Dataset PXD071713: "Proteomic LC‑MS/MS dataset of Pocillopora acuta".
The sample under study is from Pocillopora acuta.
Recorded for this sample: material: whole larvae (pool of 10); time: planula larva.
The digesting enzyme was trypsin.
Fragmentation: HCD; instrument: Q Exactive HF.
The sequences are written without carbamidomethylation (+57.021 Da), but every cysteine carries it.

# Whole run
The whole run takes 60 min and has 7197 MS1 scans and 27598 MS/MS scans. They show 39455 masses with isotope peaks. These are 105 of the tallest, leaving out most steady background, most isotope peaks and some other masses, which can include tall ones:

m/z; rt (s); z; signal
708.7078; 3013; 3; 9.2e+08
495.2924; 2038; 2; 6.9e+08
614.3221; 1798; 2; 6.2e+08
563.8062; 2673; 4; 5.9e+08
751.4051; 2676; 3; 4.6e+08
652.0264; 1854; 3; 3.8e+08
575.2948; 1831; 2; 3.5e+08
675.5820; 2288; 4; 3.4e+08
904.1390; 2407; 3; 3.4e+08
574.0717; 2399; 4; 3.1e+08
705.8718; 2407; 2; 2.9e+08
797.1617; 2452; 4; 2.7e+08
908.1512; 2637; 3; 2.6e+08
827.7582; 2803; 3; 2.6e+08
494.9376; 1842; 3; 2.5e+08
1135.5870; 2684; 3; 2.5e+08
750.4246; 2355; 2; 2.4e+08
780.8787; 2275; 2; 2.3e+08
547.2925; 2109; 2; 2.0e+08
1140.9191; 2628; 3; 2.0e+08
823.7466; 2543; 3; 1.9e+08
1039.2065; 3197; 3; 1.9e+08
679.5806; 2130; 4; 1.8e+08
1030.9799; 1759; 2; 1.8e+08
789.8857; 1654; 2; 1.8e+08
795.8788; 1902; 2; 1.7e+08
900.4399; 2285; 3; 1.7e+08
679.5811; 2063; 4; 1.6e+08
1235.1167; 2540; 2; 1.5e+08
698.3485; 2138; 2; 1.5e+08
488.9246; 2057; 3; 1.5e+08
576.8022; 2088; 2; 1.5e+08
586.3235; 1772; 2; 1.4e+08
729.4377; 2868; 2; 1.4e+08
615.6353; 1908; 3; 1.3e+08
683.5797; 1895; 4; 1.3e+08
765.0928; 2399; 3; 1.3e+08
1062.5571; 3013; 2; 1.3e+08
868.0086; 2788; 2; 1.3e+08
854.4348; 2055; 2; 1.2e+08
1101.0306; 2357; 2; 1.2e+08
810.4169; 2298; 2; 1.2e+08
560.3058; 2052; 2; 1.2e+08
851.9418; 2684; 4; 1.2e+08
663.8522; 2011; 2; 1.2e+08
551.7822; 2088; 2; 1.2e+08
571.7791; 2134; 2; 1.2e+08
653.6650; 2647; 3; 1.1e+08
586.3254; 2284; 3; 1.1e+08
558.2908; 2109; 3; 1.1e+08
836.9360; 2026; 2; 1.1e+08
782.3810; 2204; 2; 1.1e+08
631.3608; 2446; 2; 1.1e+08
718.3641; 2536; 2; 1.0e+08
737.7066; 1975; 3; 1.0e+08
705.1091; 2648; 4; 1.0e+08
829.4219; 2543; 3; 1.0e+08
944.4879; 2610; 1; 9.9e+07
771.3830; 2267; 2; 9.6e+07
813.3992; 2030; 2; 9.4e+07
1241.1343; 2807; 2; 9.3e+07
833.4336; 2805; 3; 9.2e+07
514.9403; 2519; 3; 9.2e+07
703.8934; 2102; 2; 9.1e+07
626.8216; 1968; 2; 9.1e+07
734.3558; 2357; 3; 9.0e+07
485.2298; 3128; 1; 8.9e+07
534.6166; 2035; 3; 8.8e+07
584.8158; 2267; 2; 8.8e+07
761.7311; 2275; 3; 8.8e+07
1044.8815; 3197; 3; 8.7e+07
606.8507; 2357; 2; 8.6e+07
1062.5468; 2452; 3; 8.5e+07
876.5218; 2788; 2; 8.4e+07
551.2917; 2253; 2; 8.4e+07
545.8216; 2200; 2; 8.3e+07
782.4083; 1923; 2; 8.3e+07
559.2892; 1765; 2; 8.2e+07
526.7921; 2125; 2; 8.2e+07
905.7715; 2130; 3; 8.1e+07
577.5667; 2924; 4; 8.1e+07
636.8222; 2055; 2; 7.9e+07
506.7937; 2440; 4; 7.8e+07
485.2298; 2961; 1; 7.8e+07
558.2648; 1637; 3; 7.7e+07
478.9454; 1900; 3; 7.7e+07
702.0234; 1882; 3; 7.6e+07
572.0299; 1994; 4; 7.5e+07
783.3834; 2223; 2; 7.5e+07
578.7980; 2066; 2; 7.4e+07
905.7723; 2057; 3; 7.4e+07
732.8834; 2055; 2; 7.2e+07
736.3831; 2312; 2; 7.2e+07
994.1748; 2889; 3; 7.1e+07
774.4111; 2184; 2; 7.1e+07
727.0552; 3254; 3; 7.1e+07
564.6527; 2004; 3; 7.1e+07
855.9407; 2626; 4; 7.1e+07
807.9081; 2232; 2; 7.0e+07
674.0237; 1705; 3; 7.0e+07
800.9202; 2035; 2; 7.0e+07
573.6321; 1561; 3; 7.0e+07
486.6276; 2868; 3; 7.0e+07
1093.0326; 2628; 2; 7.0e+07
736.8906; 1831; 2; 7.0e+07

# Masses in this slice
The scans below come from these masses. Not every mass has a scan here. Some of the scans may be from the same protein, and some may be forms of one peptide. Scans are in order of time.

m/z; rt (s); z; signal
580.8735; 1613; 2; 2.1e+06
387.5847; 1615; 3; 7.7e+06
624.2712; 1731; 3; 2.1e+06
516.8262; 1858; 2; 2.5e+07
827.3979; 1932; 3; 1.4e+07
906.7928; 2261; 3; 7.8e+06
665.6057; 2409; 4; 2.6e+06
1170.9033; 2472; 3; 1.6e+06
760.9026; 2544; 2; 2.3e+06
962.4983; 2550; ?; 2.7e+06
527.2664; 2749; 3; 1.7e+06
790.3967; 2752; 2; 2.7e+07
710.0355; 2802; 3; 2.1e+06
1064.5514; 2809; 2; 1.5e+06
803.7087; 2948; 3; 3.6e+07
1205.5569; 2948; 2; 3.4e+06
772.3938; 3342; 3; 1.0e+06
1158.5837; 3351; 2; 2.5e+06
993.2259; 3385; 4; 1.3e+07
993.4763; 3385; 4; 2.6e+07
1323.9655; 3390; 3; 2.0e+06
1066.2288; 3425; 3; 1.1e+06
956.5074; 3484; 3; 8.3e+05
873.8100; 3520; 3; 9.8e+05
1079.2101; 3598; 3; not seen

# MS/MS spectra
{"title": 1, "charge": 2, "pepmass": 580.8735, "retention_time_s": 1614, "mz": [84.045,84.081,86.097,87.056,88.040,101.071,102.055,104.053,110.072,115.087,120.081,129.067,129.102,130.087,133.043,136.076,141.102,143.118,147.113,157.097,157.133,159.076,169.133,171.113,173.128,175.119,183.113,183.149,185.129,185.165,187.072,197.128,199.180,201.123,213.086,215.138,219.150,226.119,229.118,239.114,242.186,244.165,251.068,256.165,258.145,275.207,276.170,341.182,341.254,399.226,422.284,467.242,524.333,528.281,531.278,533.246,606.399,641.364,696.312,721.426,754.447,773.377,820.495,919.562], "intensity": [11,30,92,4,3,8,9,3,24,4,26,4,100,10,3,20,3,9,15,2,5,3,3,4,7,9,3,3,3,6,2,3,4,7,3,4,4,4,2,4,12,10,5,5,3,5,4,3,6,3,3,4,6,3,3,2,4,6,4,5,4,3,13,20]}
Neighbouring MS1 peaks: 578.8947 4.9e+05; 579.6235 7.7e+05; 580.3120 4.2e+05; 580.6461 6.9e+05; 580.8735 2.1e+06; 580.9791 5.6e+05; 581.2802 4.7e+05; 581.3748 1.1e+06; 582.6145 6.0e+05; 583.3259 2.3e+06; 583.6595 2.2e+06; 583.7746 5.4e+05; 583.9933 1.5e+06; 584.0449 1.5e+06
Candidate: LKVVDLAFKK
Confidence in the match: 99%
Protein: EF-hand domain-containing protein (pdam_00013250, A0A3M6TII7, Pocillopora damicornis)
Fragment assignments: 129.10 [y1-18]; 86.10 [imm(L/I)]; 84.08 [imm(K-17)]; 120.08 [imm(F)]; 919.56 [y8]; 147.11 [y1]; 820.50 [y7]; 242.19 [b2]; 130.09 [y1-17]; 524.33 [y9^2]; 341.25 [b3]; 275.21 [y2]; 721.43 [y6]; 606.40 [y5]; 399.23 [internal-VDLA]; 88.04 [imm(D)]

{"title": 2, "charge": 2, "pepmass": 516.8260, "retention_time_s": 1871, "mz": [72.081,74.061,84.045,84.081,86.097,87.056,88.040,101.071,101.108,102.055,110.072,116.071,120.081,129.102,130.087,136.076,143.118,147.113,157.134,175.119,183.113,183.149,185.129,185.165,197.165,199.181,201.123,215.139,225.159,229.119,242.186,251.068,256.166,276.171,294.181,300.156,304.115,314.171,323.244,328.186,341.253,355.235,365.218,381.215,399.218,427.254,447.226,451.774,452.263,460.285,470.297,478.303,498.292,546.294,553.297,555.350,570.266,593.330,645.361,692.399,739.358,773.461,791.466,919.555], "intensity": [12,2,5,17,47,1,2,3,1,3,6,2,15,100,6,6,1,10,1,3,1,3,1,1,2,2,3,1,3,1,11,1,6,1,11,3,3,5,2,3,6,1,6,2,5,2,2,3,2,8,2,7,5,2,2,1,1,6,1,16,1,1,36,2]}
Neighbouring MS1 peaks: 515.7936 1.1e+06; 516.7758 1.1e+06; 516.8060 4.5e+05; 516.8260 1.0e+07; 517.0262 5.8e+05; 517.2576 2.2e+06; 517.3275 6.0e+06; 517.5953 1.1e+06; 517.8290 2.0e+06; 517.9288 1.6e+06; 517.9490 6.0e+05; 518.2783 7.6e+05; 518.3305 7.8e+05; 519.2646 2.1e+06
Compared with scan 1, the neutral mass is about 128.10 Da lighter. Recurring here: that scan's b2, b3 and y1. Shifted by that mass, divided by the ion's charge: scan 1's y5 to 478.30 (y4 here), y6 to 593.33 (y5 here), y7 to 692.40 (y6 here), y8 to 791.47 (y7 here), y9^2 to 460.29 (y8^2 here).
Candidate: LKVVDLAFK
Confidence in the match: 99%
Protein: EF-hand domain-containing protein (pdam_00013250, A0A3M6TII7, Pocillopora damicornis)
Fragment assignments: 129.10 [y1-18]; 86.10 [imm(L/I)]; 791.47 [y7]; 84.08 [imm(K-17)]; 692.40 [y6]; 120.08 [imm(F)]; 72.08 [imm(V)]; 242.19 [b2]; 294.18 [y2]; 147.11 [y1]; 460.29 [y8^2]; 478.30 [y4]; 593.33 [y5]; 365.22 [y3]; 130.09 [y1-17]; 341.25 [b3]; 314.17 [internal-VVD]; 451.77 [y8-17^2]; 328.19 [internal-VDL]; 300.16 [internal-DLA]; 225.16 [b2-17]; 201.12 [internal-DL-28]; 919.56 [y8]; 427.25 [internal-VVDL]; 323.24 [b3-18]; 447.23 [internal-DLAF]; 88.04 [imm(D)]; 773.46 [y7-18]; 229.12 [internal-DL]; 276.17 [y2-18]; 157.13 [internal-LA-28]; 101.11 [imm(K)]; 555.35 [b5]; 185.13 [internal-LA]

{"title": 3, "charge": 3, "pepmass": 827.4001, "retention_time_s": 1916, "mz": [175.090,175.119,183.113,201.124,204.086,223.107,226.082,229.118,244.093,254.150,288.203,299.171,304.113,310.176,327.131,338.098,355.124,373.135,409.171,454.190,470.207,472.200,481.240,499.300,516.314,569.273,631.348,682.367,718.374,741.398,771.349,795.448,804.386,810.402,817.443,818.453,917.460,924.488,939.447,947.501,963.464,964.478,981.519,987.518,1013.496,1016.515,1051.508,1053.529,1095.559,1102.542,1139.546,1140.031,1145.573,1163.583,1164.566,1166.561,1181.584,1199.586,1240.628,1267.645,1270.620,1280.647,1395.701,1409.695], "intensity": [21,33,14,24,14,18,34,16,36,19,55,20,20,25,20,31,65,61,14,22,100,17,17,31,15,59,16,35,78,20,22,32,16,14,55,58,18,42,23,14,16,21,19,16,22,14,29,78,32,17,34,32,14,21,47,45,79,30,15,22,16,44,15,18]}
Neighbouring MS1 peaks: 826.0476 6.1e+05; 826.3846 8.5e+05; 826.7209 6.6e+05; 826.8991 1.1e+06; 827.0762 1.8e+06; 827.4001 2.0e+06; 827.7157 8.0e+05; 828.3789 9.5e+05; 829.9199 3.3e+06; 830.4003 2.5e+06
Candidate: VKEEIQQSAADLDSM[+15.9949]VSDIDLR via the M+2 peak
Confidence in the match: 75%
Alternatives: VKEEIQ[+0.9840]QSAADLDSM[+15.9949]VSDIDLR via the M+1 peak (5%); VKEEIQQ[+0.9840]SAADLDSM[+15.9949]VSDIDLR via the M+1 peak (5%)
A deamidated peptide is hard to tell from a heavier isotope of the unmodified one.
Protein: Choline/carnitine acyltransferase domain-containing protein (pdam_00019955, A0A3M6V3I9, Pocillopora damicornis)
Fragment assignments, taking the likeliest candidate: 1181.58 [b11-18]; 718.37 [y6]; 818.45 [y7 M+1]; 817.44 [y7]; 288.20 [y2]; 175.12 [y1]; 1199.59 [b11]; 1051.51 [y9]; 964.48 [y8]; 1409.70 [b13-18]; 1102.54 [y10-64]; 516.31 [y4]

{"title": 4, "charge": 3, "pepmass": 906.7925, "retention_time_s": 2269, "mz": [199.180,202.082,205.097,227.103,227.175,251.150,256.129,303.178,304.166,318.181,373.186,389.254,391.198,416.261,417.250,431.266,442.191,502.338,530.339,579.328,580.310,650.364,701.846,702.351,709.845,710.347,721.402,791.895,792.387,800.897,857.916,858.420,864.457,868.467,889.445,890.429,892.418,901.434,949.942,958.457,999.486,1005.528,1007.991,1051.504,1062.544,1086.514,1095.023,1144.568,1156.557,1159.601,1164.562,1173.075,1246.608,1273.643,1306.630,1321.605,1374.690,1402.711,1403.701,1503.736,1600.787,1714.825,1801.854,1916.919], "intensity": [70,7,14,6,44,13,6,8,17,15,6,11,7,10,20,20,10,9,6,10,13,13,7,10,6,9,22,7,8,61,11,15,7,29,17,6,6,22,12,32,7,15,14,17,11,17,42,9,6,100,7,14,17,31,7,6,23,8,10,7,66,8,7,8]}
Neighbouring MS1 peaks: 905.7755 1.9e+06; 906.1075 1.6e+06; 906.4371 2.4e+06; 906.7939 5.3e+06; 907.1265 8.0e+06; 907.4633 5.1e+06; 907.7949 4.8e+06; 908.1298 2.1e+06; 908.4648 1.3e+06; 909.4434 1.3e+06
Candidate: IIFGVSSVNSNPETNPGHFAAYLQR
Confidence in the match: 99%
Protein: Choline/carnitine acyltransferase domain-containing protein (pdam_00019955, A0A3M6V3I9, Pocillopora damicornis)
Fragment assignments: 1159.60 [y10]; 199.18 [a2]; 1600.79 [y14]; 800.90 [y14^2]; 227.18 [b2]; 1095.02 [y20^2]; 958.46 [y17^2]; 1273.64 [y11]; 868.47 [y7]; 1374.69 [y12]; 901.43 [y16^2]; 721.40 [y6]; 431.27 [b4]; 417.25 [internal-IFGV]; 1246.61 [y23^2]; 1051.50 [y19^2]; 304.17 [internal-FGV]; 1086.51 [y20-17^2]; 858.42 [y15^2 M+1]; 318.18 [internal-IFG]; 1005.53 [y8]; 1173.08 [y22^2]; 1007.99 [y18^2]; 205.10 [internal-FG]; 580.31 [y10^2]; 650.36 [y5]; 949.94 [y17-17^2]; 857.92 [y15^2]; 1062.54 [y9]; 579.33 [y4]; 416.26 [y3]; 442.19 [internal-NPET]; 1144.57 [y21^2]; 502.34 [a5]; 303.18 [y2]; 792.39 [y14-17^2]; 1714.83 [y15]; 202.08 [internal-NS]; 1801.85 [y16]; 1164.56 [y22-17^2]; 391.20 [internal-FGVS]; 1503.74 [y13]; 999.49 [b19^2]; 791.90 [y14-18^2]; 227.10 [internal-PE]; 530.34 [b5]; 892.42 [y16-18^2]

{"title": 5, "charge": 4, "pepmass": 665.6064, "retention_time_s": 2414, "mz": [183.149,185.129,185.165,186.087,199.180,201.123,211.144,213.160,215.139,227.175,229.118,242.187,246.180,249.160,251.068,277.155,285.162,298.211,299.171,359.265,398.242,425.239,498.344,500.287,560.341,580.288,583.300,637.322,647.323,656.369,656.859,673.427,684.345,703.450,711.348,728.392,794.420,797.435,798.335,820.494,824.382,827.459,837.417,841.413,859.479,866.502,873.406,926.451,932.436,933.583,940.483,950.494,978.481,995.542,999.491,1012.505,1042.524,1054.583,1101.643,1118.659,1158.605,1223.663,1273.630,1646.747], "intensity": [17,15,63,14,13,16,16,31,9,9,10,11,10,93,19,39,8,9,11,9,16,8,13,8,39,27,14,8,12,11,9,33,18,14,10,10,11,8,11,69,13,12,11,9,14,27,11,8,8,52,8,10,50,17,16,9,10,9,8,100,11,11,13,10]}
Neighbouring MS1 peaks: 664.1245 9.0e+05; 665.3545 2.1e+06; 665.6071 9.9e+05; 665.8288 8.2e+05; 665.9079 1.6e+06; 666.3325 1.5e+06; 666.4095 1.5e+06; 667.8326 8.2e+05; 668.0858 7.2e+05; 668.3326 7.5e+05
Candidate: YLLAIKPLVDEEDYEYTKDLVK via the M+2 peak
Confidence in the match: 99%
Protein: Choline/carnitine acyltransferase domain-containing protein (pdam_00019955, A0A3M6V3I9, Pocillopora damicornis)
Fragment assignments: 249.16 [a2]; 978.48 [y16^2]; 277.16 [b2]; 866.50 [y7]; 995.54 [y8]; 1273.63 [y10]; 1158.61 [y9]; 873.41 [y14^2]; 794.42 [y20^3]; 1042.52 [y17^2]; 246.18 [y2]; 1646.75 [y13]; 298.21 [internal-LLA]; 359.27 [y3]; 425.24 [y7-17^2]; 637.32 [y10^2]

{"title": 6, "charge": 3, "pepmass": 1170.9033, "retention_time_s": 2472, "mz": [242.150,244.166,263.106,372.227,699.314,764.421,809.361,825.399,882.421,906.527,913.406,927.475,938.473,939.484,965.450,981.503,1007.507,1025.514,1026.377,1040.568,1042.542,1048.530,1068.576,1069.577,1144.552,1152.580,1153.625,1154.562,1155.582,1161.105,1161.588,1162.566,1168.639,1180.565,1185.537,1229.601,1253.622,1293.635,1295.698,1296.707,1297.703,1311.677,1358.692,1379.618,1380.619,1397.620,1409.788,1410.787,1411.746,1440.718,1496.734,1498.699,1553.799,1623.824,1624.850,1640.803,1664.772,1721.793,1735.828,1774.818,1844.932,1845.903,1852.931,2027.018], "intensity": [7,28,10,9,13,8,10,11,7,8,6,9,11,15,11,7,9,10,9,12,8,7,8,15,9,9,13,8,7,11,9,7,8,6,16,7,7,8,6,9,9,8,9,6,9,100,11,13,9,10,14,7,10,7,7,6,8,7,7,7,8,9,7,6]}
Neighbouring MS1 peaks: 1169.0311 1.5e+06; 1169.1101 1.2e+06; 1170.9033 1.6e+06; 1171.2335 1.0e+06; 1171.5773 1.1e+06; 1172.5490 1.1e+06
Candidate: LSTSQVPSNHELFLSFGPAVPDGYGVCYNPQK via the M+2 peak
Confidence in the match: 90%
Protein: Choline/carnitine acyltransferase domain-containing protein (pdam_00019955, A0A3M6V3I9, Pocillopora damicornis)
Fragment assignments: 1397.62 [y12]; 1185.54 [y10]; 1496.73 [y27^2]; 699.31 [y12^2]; 965.45 [y8]; 1553.80 [b14]; 809.36 [y6]; 1440.72 [b13]; 372.23 [y3]; 1380.62 [y12-18 M+1]; 1664.77 [y15]; 1844.93 [b17]; 1293.64 [b12]; 1229.60 [y22^2]; 1162.57 [b22^2]; 1623.82 [b15-17]; 1721.79 [y16]; 1379.62 [y12-18]; 1180.57 [b11]; 1640.80 [b15]

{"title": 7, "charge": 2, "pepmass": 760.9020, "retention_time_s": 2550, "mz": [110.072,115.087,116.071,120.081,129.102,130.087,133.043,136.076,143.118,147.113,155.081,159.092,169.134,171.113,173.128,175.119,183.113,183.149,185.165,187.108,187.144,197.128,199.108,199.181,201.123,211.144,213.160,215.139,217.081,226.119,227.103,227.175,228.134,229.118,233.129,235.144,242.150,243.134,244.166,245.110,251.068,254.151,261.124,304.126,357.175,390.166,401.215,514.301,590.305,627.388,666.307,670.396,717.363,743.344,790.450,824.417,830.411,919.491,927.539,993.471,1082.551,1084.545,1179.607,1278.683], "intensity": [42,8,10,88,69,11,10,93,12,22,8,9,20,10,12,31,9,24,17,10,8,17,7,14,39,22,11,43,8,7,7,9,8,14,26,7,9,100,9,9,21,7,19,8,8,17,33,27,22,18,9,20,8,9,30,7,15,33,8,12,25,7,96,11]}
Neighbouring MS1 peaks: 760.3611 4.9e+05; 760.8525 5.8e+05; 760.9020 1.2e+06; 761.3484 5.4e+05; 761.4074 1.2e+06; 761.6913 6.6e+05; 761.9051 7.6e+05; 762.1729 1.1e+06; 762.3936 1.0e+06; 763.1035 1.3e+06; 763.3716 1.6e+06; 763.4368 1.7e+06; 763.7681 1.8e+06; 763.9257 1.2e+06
Candidate: LEVPYEYLLPER
Confidence in the match: 99%
Protein: Lipoxygenase (pdam_00002418, A0A3M6USL8, Pocillopora damicornis)
Fragment assignments: 243.13 [b2]; 1179.61 [y9]; 136.08 [imm(Y)]; 215.14 [a2]; 201.12 [internal-EV-28]; 919.49 [y7]; 401.22 [y3]; 175.12 [y1]; 790.45 [y6]; 514.30 [y4]; 233.13 [internal-PY-28]; 1082.55 [y8]; 183.15 [internal-LP-28]; 211.14 [internal-LP]; 590.31 [y9^2]; 169.13 [internal-VP-28]; 261.12 [internal-PY]; 627.39 [y5]; 390.17 [internal-PYE]; 197.13 [internal-VP]; 229.12 [internal-EV]; 199.18 [internal-LL-28]; 1278.68 [y10]; 227.18 [internal-LL]; 199.11 [internal-PE-28]; 227.10 [internal-PE]

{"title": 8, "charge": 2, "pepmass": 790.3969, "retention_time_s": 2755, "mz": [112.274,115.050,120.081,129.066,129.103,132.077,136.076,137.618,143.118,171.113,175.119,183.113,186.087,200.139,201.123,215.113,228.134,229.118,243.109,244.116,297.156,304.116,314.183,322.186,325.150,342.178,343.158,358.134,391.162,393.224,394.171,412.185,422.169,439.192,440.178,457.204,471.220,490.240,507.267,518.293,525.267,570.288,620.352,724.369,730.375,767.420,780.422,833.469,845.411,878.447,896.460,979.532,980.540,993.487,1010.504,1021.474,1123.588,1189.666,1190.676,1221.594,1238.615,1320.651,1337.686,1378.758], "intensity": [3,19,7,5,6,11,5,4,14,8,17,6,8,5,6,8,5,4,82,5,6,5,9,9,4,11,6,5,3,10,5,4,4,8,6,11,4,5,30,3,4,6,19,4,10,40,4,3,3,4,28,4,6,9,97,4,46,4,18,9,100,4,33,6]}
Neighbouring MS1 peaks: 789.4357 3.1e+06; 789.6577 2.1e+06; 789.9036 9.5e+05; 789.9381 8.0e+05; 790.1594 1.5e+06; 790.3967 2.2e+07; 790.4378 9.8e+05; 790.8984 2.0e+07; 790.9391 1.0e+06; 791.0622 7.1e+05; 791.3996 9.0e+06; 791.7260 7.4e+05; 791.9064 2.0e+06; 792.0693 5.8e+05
Candidate: GGQVDINEFINAFR
Confidence in the match: 99%
Protein: EF-hand domain-containing protein (pdam_00013250, A0A3M6TII7, Pocillopora damicornis)
Fragment assignments: 1238.62 [y10]; 1010.50 [y8]; 243.11 [b3]; 1123.59 [y9]; 767.42 [y6]; 1337.69 [y11]; 507.27 [y4]; 896.46 [y7]; 620.35 [y5]; 115.05 [b2]; 175.12 [y1]; 342.18 [b4]; 457.20 [b5]; 393.22 [y3]; 314.18 [a4]; 993.49 [y8-17]; 322.19 [y2]; 1221.59 [y10-17]; 215.11 [a3]; 439.19 [b5-18]; 186.09 [internal-GQ]; 120.08 [imm(F)]; 343.16 [internal-QVD]; 570.29 [b6]; 201.12 [internal-DI-28]; 440.18 [b5-17]; 490.24 [y4-17]; 228.13 [internal-QV]; 200.14 [internal-QV-28]; 229.12 [internal-DI]; 325.15 [b4-17]; 724.37 [y12-18^2]; 878.45 [y7-18]; 1320.65 [y11-17]; 391.16 [internal-NEF]

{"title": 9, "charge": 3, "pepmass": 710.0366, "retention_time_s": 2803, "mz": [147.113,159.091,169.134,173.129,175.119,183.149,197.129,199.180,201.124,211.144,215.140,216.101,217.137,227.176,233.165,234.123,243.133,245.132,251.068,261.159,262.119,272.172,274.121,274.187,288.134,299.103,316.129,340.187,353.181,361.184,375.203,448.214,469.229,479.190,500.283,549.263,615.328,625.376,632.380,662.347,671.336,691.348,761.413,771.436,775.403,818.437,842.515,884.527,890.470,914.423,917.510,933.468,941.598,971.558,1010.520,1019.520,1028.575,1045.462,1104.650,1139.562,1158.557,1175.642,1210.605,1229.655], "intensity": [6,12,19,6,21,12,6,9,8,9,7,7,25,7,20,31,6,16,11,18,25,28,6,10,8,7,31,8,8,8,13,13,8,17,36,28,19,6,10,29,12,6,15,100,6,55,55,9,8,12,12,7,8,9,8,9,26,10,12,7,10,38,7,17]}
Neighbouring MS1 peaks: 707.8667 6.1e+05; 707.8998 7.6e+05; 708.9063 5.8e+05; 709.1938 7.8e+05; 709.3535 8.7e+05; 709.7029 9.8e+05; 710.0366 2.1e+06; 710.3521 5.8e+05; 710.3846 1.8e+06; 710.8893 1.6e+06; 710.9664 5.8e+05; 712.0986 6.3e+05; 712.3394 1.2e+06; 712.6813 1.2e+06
Candidate: ILNNSEPLEEAVGVLTSADR via the M+1 peak
Confidence in the match: 99%
Protein: a variant or close relative of Choline/carnitine acyltransferase domain-containing protein (pdam_00019955, A0A3M6V3I9, Pocillopora damicornis)
Fragment assignments: 818.44 [y8]; 662.35 [y6]; 549.26 [y5]; 175.12 [y1]; 761.41 [y7]; 448.21 [y4]; 671.34 [b6]; 917.51 [y9]; 199.18 [a2]; 340.19 [internal-EPL]; 469.23 [internal-EPLE]; 361.18 [y3]; 1010.52 [b9]; 1210.61 [b11]; 227.18 [b2]; 1139.56 [b10]

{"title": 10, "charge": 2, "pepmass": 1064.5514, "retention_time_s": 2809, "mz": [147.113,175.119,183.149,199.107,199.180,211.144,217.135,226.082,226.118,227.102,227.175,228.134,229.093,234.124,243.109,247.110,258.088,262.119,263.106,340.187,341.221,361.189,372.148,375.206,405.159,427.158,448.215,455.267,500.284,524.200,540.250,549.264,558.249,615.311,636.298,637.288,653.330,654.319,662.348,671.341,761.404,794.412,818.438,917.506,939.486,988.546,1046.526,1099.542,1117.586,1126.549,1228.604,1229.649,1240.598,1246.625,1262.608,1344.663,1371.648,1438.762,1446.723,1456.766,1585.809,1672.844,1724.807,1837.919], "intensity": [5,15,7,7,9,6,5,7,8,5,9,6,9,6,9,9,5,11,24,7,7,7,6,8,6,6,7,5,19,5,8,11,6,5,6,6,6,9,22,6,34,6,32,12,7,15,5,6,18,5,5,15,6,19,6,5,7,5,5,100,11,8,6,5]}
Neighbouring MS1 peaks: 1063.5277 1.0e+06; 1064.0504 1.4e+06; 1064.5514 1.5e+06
Candidate: ILNNSEPLEEAVGVLTSADR via the M+1 peak
Confidence in the match: 99%
Protein: a variant or close relative of Choline/carnitine acyltransferase domain-containing protein (pdam_00019955, A0A3M6V3I9, Pocillopora damicornis)
Fragment assignments: 1456.77 [y14]; 818.44 [y8]; 662.35 [y6]; 1246.63 [y12]; 1117.59 [y11]; 988.55 [y10]; 175.12 [y1]; 917.51 [y9]; 1585.81 [y15]; 549.26 [y5]; 227.18 [b2]; 199.18 [a2]; 229.09 [internal-NN]; 1672.84 [y16]; 341.22 [b3]; 448.22 [y4]; 183.15 [internal-PL-28]; 340.19 [internal-EPL]; 199.11 [internal-EP-28]; 671.34 [b6]; 211.14 [internal-PL]; 228.13 [internal-LN]; 653.33 [b6-18]; 1438.76 [y14-18]; 455.27 [b4]; 227.10 [internal-EP]; 615.31 [y12-17^2]

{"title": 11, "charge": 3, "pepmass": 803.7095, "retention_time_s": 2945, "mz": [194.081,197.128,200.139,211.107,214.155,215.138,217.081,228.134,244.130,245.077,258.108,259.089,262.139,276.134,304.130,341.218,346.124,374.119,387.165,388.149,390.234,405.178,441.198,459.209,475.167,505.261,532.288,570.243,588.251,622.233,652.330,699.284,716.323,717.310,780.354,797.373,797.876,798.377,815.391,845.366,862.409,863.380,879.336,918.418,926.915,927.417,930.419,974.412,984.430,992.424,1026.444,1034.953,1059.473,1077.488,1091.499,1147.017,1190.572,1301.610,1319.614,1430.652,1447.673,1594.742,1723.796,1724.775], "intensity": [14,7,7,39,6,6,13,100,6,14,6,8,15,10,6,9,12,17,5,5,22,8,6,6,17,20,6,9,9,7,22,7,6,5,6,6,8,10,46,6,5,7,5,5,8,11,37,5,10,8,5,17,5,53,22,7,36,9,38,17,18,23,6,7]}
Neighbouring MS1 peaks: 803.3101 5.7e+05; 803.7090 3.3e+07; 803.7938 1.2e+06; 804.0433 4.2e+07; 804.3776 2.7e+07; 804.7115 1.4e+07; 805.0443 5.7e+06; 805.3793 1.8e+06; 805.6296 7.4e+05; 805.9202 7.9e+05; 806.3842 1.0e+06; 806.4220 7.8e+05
Candidate: VQLTDEEFQELFDYFDKDK
Confidence in the match: 99%
Protein: EF-hand domain-containing protein (pdam_00013250, A0A3M6TII7, Pocillopora damicornis)
Fragment assignments: 228.13 [b2]; 1077.49 [y8]; 211.11 [b2-17]; 1319.61 [y10]; 930.42 [y7]; 1190.57 [y9]; 390.23 [y3]; 652.33 [y5]; 1091.50 [y17^2]; 505.26 [y4]; 1447.67 [y11]; 1430.65 [y11-17]; 374.12 [internal-DEE]; 475.17 [internal-TDEE]; 1034.95 [y16^2]; 262.14 [y2]; 245.08 [internal-DE]; 217.08 [internal-TD]; 346.12 [internal-TDE]; 927.42 [y14^2 M+1]; 984.43 [y15^2]; 276.13 [internal-FQ]; 798.38 [y12^2 M+1]; 1301.61 [y10-18]; 341.22 [b3]; 405.18 [internal-EFQ]; 797.88 [y12^2]; 926.92 [y14^2]; 197.13 [internal-LT-18]; 200.14 [a2]; 1147.02 [y18-17^2]; 258.11 [internal-QE]; 215.14 [internal-LT]; 1723.80 [y13]; 244.13 [y2-18]; 797.37 [b7-18]; 459.21 [internal-LTDE]; 1059.47 [y8-18]; 1026.44 [y16-17^2]; 387.17 [internal-EFQ-18]

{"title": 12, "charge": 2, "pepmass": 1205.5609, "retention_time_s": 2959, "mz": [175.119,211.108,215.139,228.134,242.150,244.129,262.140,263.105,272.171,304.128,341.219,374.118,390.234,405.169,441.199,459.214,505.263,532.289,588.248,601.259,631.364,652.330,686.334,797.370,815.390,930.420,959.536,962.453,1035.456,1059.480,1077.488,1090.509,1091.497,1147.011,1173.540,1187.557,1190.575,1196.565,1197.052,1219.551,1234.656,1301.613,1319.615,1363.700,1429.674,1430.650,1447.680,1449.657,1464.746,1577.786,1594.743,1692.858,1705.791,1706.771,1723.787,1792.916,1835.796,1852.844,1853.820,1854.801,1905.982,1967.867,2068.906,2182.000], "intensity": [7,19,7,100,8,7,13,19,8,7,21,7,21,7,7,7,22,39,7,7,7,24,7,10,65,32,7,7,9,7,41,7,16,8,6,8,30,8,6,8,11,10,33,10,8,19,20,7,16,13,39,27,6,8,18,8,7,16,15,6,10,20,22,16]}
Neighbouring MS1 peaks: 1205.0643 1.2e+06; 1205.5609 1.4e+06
Candidate: VQLTDEEFQELFDYFDKDK via the M+1 peak
Confidence in the match: 99%
Protein: EF-hand domain-containing protein (pdam_00013250, A0A3M6TII7, Pocillopora damicornis)
Fragment assignments: 228.13 [b2]; 815.39 [b7]; 1077.49 [y8]; 1594.74 [b13]; 1319.62 [y10]; 930.42 [y7]; 1190.58 [y9]; 652.33 [y5]; 2068.91 [y16]; 505.26 [y4]; 341.22 [b3]; 390.23 [y3]; 1447.68 [y11]; 1967.87 [y15]; 1430.65 [y11-17]; 263.11 [internal-FD]; 211.11 [b2-17]; 1723.79 [y13]; 1852.84 [y14]; 1091.50 [y17^2]; 2182.00 [y17]; 262.14 [y2]; 1301.61 [y10-18]; 797.37 [b7-18]; 1196.57 [parent-17^2]; 1147.01 [y18-17^2]; 1706.77 [y13-17]; 1219.55 [b10]; 1429.67 [y11-18]; 242.15 [internal-QL]; 215.14 [internal-LT]; 686.33 [b6]; 962.45 [b8]; 374.12 [internal-DEE]; 1059.48 [y8-18]; 1090.51 [b9]; 1835.80 [y14-17]; 244.13 [y2-18]; 1173.54 [y9-17]; 1705.79 [y13-18]

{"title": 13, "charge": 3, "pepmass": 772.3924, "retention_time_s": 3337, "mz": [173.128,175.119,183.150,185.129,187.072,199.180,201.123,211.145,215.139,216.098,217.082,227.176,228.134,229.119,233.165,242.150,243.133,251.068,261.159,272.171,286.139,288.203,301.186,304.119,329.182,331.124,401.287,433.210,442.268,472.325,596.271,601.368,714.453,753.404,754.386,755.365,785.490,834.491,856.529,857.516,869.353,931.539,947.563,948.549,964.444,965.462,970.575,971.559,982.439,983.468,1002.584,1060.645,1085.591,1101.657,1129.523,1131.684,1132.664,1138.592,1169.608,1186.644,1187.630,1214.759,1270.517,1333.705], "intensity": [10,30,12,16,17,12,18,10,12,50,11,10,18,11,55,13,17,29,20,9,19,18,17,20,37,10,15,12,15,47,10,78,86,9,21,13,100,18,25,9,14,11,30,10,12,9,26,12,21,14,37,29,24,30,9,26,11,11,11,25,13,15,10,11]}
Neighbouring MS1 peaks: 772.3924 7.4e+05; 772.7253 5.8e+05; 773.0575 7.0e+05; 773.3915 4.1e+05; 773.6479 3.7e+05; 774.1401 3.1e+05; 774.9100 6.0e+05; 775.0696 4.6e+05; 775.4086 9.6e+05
Candidate: FLGDYTDGLFTDNAALEAILR
Confidence in the match: 99%
Protein: Lipoxygenase (pdam_00002418, A0A3M6USL8, Pocillopora damicornis)
Fragment assignments: 785.49 [y7]; 714.45 [y6]; 601.37 [y5]; 233.17 [a2]; 472.33 [y4]; 175.12 [y1]; 970.58 [y9]; 1186.64 [y11]; 856.53 [y8]; 1085.59 [y10]; 982.44 [b9]; 261.16 [b2]; 286.14 [internal-LGD]; 288.20 [y2]; 301.19 [y5^2]; 243.13 [internal-LE]; 185.13 [internal-AL]; 401.29 [y3]; 964.44 [b9-18]; 215.14 [internal-LE-28]; 433.21 [b4]; 199.18 [internal-IL-28]; 1333.71 [y12]; 1169.61 [y11-17]; 217.08 [internal-TD]; 227.18 [internal-IL]; 331.12 [internal-TDN]; 596.27 [b5]; 1129.52 [b10]
Apparently also in the isolation window: SQLLVATLQELLSK (2+, m/z 771.96): 216.10 [b2]; 329.18 [b3]; 442.27 [b4]; 1002.58 [y9]; 1101.66 [y10]

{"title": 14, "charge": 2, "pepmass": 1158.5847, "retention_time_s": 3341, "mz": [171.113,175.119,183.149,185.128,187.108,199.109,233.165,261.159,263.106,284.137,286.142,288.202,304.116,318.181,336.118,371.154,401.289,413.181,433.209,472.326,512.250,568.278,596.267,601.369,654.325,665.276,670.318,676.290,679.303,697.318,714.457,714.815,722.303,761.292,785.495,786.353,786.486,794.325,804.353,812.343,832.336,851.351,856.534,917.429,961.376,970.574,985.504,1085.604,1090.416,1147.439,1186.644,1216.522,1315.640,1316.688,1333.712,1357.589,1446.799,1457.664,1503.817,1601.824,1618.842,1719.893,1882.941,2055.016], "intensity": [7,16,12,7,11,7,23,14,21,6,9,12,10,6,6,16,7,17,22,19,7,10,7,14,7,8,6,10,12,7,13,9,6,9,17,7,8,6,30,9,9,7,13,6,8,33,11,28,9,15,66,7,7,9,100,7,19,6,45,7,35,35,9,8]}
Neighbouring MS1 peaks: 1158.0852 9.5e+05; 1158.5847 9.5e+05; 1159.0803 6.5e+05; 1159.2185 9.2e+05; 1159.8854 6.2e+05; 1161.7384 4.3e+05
Candidate: FLGDYTDGLFTDNAALEAILR via the M+1 peak
Confidence in the match: 99%
Protein: Lipoxygenase (pdam_00002418, A0A3M6USL8, Pocillopora damicornis)
Fragment assignments: 1333.71 [y12]; 1186.64 [y11]; 1503.82 [y14]; 1618.84 [y15]; 1719.89 [y16]; 970.57 [y9]; 1085.60 [y10]; 233.17 [a2]; 433.21 [b4]; 472.33 [y4]; 1446.80 [y13]; 785.50 [y7]; 175.12 [y1]; 601.37 [y5]; 261.16 [b2]; 714.46 [y6]; 856.53 [y8]; 679.30 [b6-18]; 288.20 [y2]; 568.28 [a5]; 1316.69 [y12-17]; 812.34 [b7]; 286.14 [internal-LGD]; 1882.94 [y17]; 2055.02 [y19]; 401.29 [y3]; 1601.82 [y15-17]; 851.35 [b8-18]; 185.13 [internal-AL]; 596.27 [b5]; 171.11 [internal-LG]; 697.32 [b6]; 336.12 [internal-GDY]; 794.33 [b7-18]; 318.18 [b3]

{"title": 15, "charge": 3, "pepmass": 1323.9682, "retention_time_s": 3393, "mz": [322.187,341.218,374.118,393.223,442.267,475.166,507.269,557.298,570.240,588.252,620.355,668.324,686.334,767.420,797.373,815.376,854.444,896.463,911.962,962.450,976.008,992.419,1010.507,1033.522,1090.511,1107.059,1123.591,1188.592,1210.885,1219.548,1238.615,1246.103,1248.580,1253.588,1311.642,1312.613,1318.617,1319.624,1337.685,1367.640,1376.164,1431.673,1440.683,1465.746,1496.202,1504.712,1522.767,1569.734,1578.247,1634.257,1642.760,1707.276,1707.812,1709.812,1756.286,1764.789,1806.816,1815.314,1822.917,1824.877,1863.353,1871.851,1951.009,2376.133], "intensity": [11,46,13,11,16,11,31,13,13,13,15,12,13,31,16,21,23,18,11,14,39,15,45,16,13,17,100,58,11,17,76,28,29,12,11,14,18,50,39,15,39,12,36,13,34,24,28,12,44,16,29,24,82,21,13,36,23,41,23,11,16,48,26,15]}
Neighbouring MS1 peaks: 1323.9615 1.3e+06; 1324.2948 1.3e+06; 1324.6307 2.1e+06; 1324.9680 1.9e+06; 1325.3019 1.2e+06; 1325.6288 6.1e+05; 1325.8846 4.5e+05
Relative to scan 11, this peptide measures about 1560.78 Da heavier. Recurring here: scan 11's b3. Shifted by that mass, divided by the ion's charge: that scan's y2 to 1822.92 (y16 here), y3 to 1951.01 (y17 here), y12^2 to 1578.25 (y26^2 here), y14^2 to 1707.28 (y28^2 here), y15^2 to 1764.79 (y29^2 here).
Candidate: VQLTDEEFQELFDYFDKDKGGQVDINEFINAFR
Confidence in the match: 99%
Protein: EF-hand domain-containing protein (pdam_00013250, A0A3M6TII7, Pocillopora damicornis)
Fragment assignments: 1123.59 [y9]; 1238.62 [y10]; 1188.59 [y20^2]; 1319.62 [y22^2]; 1871.85 [y31^2]; 341.22 [b3]; 1010.51 [y8]; 1578.25 [y26^2]; 1815.31 [y30^2]; 1337.69 [y11]; 1376.16 [y23^2]; 976.01 [y17^2]; 1440.68 [y24^2]; 1764.79 [y29^2]; 1496.20 [y25-17^2]; 507.27 [y4]; 767.42 [y6]; 1642.76 [y27^2]; 1246.10 [y21^2]; 1522.77 [y13]; 1951.01 [y17]; 1504.71 [y25^2]; 1707.28 [y28^2]; 1822.92 [y16]; 854.44 [y15^2]; 1806.82 [y30-17^2]; 815.38 [b7]; 896.46 [y7]; 1107.06 [y19^2]; 1219.55 [b10]; 1863.35 [y31-17^2]; 1033.52 [y18^2]; 797.37 [b7-18]; 1634.26 [y27-17^2]; 442.27 [b4]; 1367.64 [y23-17^2]; 620.36 [y5]; 2376.13 [y20]; 962.45 [b8]; 557.30 [b5]; 1465.75 [y12]; 374.12 [internal-DEE]; 1090.51 [b9]; 686.33 [b6]; 1756.29 [y29-17^2]; 1569.73 [y26-17^2]; 1431.67 [y24-18^2]; 668.32 [b6-18]; 475.17 [internal-TDEE]; 1824.88 [b31^2]; 393.22 [y3]; 911.96 [y16^2]; 322.19 [y2]

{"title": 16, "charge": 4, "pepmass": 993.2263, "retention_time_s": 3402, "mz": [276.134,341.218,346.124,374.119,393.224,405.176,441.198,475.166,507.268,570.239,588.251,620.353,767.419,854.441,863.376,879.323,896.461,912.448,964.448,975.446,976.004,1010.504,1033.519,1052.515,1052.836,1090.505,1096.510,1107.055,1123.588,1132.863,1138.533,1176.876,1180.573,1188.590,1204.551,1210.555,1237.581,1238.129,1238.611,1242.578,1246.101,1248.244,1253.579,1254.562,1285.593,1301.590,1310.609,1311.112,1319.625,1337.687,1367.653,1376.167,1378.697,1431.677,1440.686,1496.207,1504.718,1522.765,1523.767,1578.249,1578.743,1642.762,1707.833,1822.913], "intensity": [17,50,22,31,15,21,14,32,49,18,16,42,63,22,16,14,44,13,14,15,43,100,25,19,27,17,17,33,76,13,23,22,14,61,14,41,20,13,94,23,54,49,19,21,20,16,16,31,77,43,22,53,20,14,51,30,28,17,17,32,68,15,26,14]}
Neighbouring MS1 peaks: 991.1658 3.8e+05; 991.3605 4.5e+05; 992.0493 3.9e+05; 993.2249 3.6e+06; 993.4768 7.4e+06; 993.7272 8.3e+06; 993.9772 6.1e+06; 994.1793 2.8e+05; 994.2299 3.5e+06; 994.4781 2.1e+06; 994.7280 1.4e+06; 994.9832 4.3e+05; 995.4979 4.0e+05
The same neutral mass as scan 15, in a different charge state and at about the same time. The peaks in common include that scan's y20^2, y21^2, y22^2, y23^2, y24^2, y25^2, y26^2 and y27^2.
Candidate: VQLTDEEFQELFDYFDKDKGGQVDINEFINAFR
Confidence in the match: 99%
Protein: EF-hand domain-containing protein (pdam_00013250, A0A3M6TII7, Pocillopora damicornis)
Fragment assignments: 1010.50 [y8]; 1238.61 [y10]; 1319.63 [y22^2]; 1123.59 [y9]; 1578.74 [y26^2 M+1]; 767.42 [y6]; 1188.59 [y20^2]; 1246.10 [y21^2]; 1376.17 [y23^2]; 1440.69 [y24^2]; 341.22 [b3]; 1248.24 [y31^3]; 507.27 [y4]; 896.46 [y7]; 1337.69 [y11]; 976.00 [y17^2]; 620.35 [y5]; 1210.56 [y30^3]; 1107.06 [y19^2]; 475.17 [internal-TDEE]; 1578.25 [y26^2]; 374.12 [internal-DEE]; 1311.11 [y22-17^2]; 1496.21 [y25-17^2]; 1504.72 [y25^2]; 1033.52 [y18^2]; 1138.53 [y28^3]; 1176.88 [y29^3]; 1367.65 [y23-17^2]; 346.12 [internal-TDE]; 854.44 [y15^2]; 405.18 [internal-EFQ]; 1237.58 [y21-17^2]; 1052.52 [y26^3]; 1523.77 [y13 M+1]; 276.13 [internal-FQ]; 1090.51 [b9]; 1522.77 [y13]; 1310.61 [y22-18^2]; 1642.76 [y27^2]; 393.22 [y3]; 1431.68 [y24-18^2]; 1822.91 [y16]

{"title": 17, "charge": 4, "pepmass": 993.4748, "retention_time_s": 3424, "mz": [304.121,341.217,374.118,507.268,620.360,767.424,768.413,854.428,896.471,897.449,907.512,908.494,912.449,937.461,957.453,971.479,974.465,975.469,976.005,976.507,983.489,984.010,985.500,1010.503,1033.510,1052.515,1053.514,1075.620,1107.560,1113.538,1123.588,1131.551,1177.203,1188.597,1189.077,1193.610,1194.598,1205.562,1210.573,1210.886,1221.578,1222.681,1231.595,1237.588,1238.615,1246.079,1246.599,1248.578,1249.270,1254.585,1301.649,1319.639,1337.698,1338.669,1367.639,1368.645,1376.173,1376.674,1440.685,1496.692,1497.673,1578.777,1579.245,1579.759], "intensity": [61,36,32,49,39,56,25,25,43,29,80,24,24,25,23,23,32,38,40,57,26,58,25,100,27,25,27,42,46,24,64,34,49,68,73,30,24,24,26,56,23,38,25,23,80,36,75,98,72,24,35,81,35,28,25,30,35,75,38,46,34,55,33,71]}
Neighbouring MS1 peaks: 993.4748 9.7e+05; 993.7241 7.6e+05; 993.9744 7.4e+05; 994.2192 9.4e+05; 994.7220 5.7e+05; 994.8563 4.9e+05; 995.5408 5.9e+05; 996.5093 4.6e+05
Candidate: VQLTDEEFQELFDYFDKDKGGQVDINEFINAFR via the M+1 peak
Confidence in the match: 85%
Protein: EF-hand domain-containing protein (pdam_00013250, A0A3M6TII7, Pocillopora damicornis)
Fragment assignments: 1010.50 [y8]; 1319.64 [y22^2]; 1238.62 [y10]; 1376.67 [y23^2 M+1]; 1579.76 [y14]; 1188.60 [y20^2]; 1123.59 [y9]; 976.51 [y17^2 M+1]; 767.42 [y6]; 507.27 [y4]; 896.47 [y7]; 976.01 [y17^2]; 620.36 [y5]; 1440.69 [y24^2]; 341.22 [b3]; 1246.08 [y21^2]; 1376.17 [y23^2]; 1337.70 [y11]; 374.12 [internal-DEE]; 1033.51 [y18^2]; 1210.57 [y30^3]; 1367.64 [y23-17^2]; 854.43 [y15^2]; 1052.52 [y26^3]; 1237.59 [y21-17^2]; 1221.58 [y10-17]

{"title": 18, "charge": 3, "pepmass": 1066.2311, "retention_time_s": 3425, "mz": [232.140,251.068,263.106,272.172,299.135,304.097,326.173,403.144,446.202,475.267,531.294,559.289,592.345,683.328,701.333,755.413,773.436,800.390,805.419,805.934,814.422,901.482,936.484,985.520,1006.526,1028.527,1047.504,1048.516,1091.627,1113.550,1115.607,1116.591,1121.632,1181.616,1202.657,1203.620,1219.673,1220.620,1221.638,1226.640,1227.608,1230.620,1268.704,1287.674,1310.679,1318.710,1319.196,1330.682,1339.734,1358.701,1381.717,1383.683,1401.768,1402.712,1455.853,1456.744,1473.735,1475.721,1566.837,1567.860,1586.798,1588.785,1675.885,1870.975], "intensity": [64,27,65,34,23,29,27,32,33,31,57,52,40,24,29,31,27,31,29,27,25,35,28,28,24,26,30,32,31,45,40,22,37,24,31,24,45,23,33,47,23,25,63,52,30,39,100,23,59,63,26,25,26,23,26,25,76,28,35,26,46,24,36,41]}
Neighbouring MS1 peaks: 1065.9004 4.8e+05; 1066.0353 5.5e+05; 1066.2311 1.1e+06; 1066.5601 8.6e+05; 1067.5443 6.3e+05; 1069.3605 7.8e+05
Candidate: LPSNFPVTQELVGNLLDAGDTLQNAIKDGR via the M+1 peak
Confidence in the match: 99%
Protein: Lipoxygenase (pdam_00002418, A0A3M6USL8, Pocillopora damicornis)
Fragment assignments: 1319.20 [y25^2]; 1473.74 [y14]; 232.14 [y2]; 1358.70 [y13]; 531.29 [a5]; 1287.67 [y12]; 559.29 [b5]; 1226.64 [b11]; 1586.80 [y15]; 1113.55 [b10]; 1870.98 [y18]; 1115.61 [y10]; 901.48 [y8]; 446.20 [internal-PSNF]; 475.27 [y4]; 755.41 [b7]; 1310.68 [y25-17^2]; 985.52 [y19^2]; 773.44 [y7]; 1230.62 [y11]; 299.14 [internal-PSN]

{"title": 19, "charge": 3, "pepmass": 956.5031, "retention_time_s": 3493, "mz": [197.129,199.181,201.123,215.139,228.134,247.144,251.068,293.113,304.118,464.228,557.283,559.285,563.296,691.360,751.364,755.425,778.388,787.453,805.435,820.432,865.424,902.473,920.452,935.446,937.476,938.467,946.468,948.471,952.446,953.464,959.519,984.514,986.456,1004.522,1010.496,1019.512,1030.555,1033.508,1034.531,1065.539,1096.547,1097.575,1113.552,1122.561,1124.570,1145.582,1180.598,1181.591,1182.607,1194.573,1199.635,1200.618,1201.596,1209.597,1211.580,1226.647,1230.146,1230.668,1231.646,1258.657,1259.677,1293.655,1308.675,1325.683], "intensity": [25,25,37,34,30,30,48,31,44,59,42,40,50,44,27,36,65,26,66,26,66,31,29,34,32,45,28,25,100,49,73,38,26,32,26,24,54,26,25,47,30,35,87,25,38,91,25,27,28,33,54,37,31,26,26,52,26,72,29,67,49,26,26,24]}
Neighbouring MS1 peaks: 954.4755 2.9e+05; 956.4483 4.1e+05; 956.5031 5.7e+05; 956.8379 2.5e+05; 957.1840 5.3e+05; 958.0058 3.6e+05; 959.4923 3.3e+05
Candidate: LPSNFPVTQELVGNLLDAGDTLQNAIK
Confidence in the match: 90%
Protein: Lipoxygenase (pdam_00002418, A0A3M6USL8, Pocillopora damicornis)
Fragment assignments: 1145.58 [y11]; 1113.55 [b10]; 959.52 [y9]; 1258.66 [y12]; 1030.56 [y10]; 1226.65 [b11]; 559.29 [b5]; 984.51 [b9]; 1097.58 [y21-18^2]; 1096.55 [b10-17]; 1308.68 [b12-17]; 1209.60 [b11-17]; 787.45 [y7]

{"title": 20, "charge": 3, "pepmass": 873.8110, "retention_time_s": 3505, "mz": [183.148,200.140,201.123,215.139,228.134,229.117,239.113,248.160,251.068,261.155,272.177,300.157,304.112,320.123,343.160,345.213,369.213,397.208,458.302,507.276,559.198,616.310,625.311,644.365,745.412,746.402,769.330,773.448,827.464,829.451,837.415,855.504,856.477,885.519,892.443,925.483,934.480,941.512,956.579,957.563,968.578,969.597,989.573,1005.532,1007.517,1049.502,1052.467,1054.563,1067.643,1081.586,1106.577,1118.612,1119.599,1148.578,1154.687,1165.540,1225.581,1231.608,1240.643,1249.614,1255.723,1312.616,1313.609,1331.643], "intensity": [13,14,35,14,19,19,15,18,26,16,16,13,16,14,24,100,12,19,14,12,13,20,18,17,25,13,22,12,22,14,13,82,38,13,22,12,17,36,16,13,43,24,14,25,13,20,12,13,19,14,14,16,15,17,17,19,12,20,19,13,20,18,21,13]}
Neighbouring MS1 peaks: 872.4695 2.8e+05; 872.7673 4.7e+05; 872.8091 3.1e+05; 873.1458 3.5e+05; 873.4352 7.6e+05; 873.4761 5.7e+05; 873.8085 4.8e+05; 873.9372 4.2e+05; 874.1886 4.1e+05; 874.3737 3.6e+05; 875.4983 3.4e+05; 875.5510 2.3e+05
Candidate: THPWLDLADVTLTSVLPIEIVER via the M+2 peak
Confidence in the match: 90%
Protein: Lipoxygenase (pdam_00002418, A0A3M6USL8, Pocillopora damicornis)
Fragment assignments: 855.50 [y7]; 968.58 [y8]; 616.31 [b11-18^2]; 1231.61 [b11-18]; 1049.50 [b9]; 1255.72 [y11]; 1067.64 [y9]; 625.31 [b11^2]; 1148.58 [b10]; 934.48 [b8]; 1154.69 [y10]; 239.11 [b2]; 300.16 [internal-DLA]; 1249.61 [b11]

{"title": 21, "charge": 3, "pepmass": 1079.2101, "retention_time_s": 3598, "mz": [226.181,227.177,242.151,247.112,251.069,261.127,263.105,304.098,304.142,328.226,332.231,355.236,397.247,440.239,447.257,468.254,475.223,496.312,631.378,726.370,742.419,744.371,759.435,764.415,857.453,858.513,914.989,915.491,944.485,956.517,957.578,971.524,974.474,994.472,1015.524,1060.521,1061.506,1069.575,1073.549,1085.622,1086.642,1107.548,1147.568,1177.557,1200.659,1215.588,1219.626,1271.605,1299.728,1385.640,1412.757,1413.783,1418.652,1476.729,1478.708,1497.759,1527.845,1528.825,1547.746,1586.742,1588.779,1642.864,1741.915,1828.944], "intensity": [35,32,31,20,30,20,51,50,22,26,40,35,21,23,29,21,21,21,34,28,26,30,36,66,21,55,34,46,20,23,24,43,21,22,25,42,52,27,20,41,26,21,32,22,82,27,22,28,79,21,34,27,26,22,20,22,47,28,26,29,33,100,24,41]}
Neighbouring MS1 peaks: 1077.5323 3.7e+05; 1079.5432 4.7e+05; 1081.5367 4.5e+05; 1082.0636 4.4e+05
Candidate: LLQLPLEFTEEDFLANFLQEETFPHSK
Confidence in the match: 90%
Protein: ELYS beta-propeller domain-containing protein (pdam_00000467, A0A3M6UJK0, Pocillopora damicornis)
Fragment assignments: 355.24 [b3]; 227.18 [b2]; 1215.59 [y10]; 1547.75 [y13]; 1741.92 [b15-18]; 1476.73 [y12]; 974.47 [y8]; 468.25 [y4]; 1073.55 [parent-17^3]

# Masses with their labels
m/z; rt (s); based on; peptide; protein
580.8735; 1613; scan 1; LKVVDLAFKK; EF-hand domain-containing protein (A0A3M6TII7)
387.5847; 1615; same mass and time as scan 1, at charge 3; LKVVDLAFKK; EF-hand domain-containing protein (A0A3M6TII7)
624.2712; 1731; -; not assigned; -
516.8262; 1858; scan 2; LKVVDLAFK; EF-hand domain-containing protein (A0A3M6TII7)
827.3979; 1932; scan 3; VKEEIQQSAADLDSM[+15.9949]VSDIDLR via the M+2 peak (uncertain); Choline/carnitine acyltransferase domain-containing protein (A0A3M6V3I9)
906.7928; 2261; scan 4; IIFGVSSVNSNPETNPGHFAAYLQR; Choline/carnitine acyltransferase domain-containing protein (A0A3M6V3I9)
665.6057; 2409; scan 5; YLLAIKPLVDEEDYEYTKDLVK via the M+2 peak; Choline/carnitine acyltransferase domain-containing protein (A0A3M6V3I9)
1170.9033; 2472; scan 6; LSTSQVPSNHELFLSFGPAVPDGYGVCYNPQK via the M+2 peak; Choline/carnitine acyltransferase domain-containing protein (A0A3M6V3I9)
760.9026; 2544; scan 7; LEVPYEYLLPER; Lipoxygenase (A0A3M6USL8)
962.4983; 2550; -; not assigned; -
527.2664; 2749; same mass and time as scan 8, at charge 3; GGQVDINEFINAFR; EF-hand domain-containing protein (A0A3M6TII7)
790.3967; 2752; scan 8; GGQVDINEFINAFR; EF-hand domain-containing protein (A0A3M6TII7)
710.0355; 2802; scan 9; ILNNSEPLEEAVGVLTSADR via the M+1 peak; a variant or close relative of Choline/carnitine acyltransferase domain-containing protein (A0A3M6V3I9)
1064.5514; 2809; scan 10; ILNNSEPLEEAVGVLTSADR via the M+1 peak; a variant or close relative of Choline/carnitine acyltransferase domain-containing protein (A0A3M6V3I9)
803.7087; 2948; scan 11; VQLTDEEFQELFDYFDKDK; EF-hand domain-containing protein (A0A3M6TII7)
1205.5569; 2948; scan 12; VQLTDEEFQELFDYFDKDK via the M+1 peak; EF-hand domain-containing protein (A0A3M6TII7)
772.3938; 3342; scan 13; FLGDYTDGLFTDNAALEAILR; Lipoxygenase (A0A3M6USL8)
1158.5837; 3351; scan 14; FLGDYTDGLFTDNAALEAILR via the M+1 peak; Lipoxygenase (A0A3M6USL8)
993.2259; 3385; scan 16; VQLTDEEFQELFDYFDKDKGGQVDINEFINAFR; EF-hand domain-containing protein (A0A3M6TII7)
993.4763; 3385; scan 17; VQLTDEEFQELFDYFDKDKGGQVDINEFINAFR via the M+1 peak; EF-hand domain-containing protein (A0A3M6TII7)
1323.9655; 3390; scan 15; VQLTDEEFQELFDYFDKDKGGQVDINEFINAFR; EF-hand domain-containing protein (A0A3M6TII7)
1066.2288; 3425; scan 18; LPSNFPVTQELVGNLLDAGDTLQNAIKDGR via the M+1 peak; Lipoxygenase (A0A3M6USL8)
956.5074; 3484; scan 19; LPSNFPVTQELVGNLLDAGDTLQNAIK; Lipoxygenase (A0A3M6USL8)
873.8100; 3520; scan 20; THPWLDLADVTLTSVLPIEIVER via the M+2 peak; Lipoxygenase (A0A3M6USL8)
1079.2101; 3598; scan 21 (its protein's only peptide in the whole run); LLQLPLEFTEEDFLANFLQEETFPHSK; ELYS beta-propeller domain-containing protein (A0A3M6UJK0) (rests on one peptide)

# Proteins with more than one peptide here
- Scans 1, 2, 8, 11, 12, 15, 16 and 17: 5 peptides of EF-hand domain-containing protein (pdam_00013250, A0A3M6TII7, Pocillopora damicornis). These scans cover residues 54-86 and 94-103 of its 188 residues.
- Scans 3, 4, 5, 6, 9 and 10: 5 peptides of Choline/carnitine acyltransferase domain-containing protein (pdam_00019955, A0A3M6V3I9, Pocillopora damicornis) or of its close relatives.
- Scans 7, 13, 14, 18, 19 and 20: 5 peptides of Lipoxygenase (pdam_00002418, A0A3M6USL8, Pocillopora damicornis). These scans cover residues 321-343, 653-682, 1012-1032 and 1051-1062 of its 3235 residues.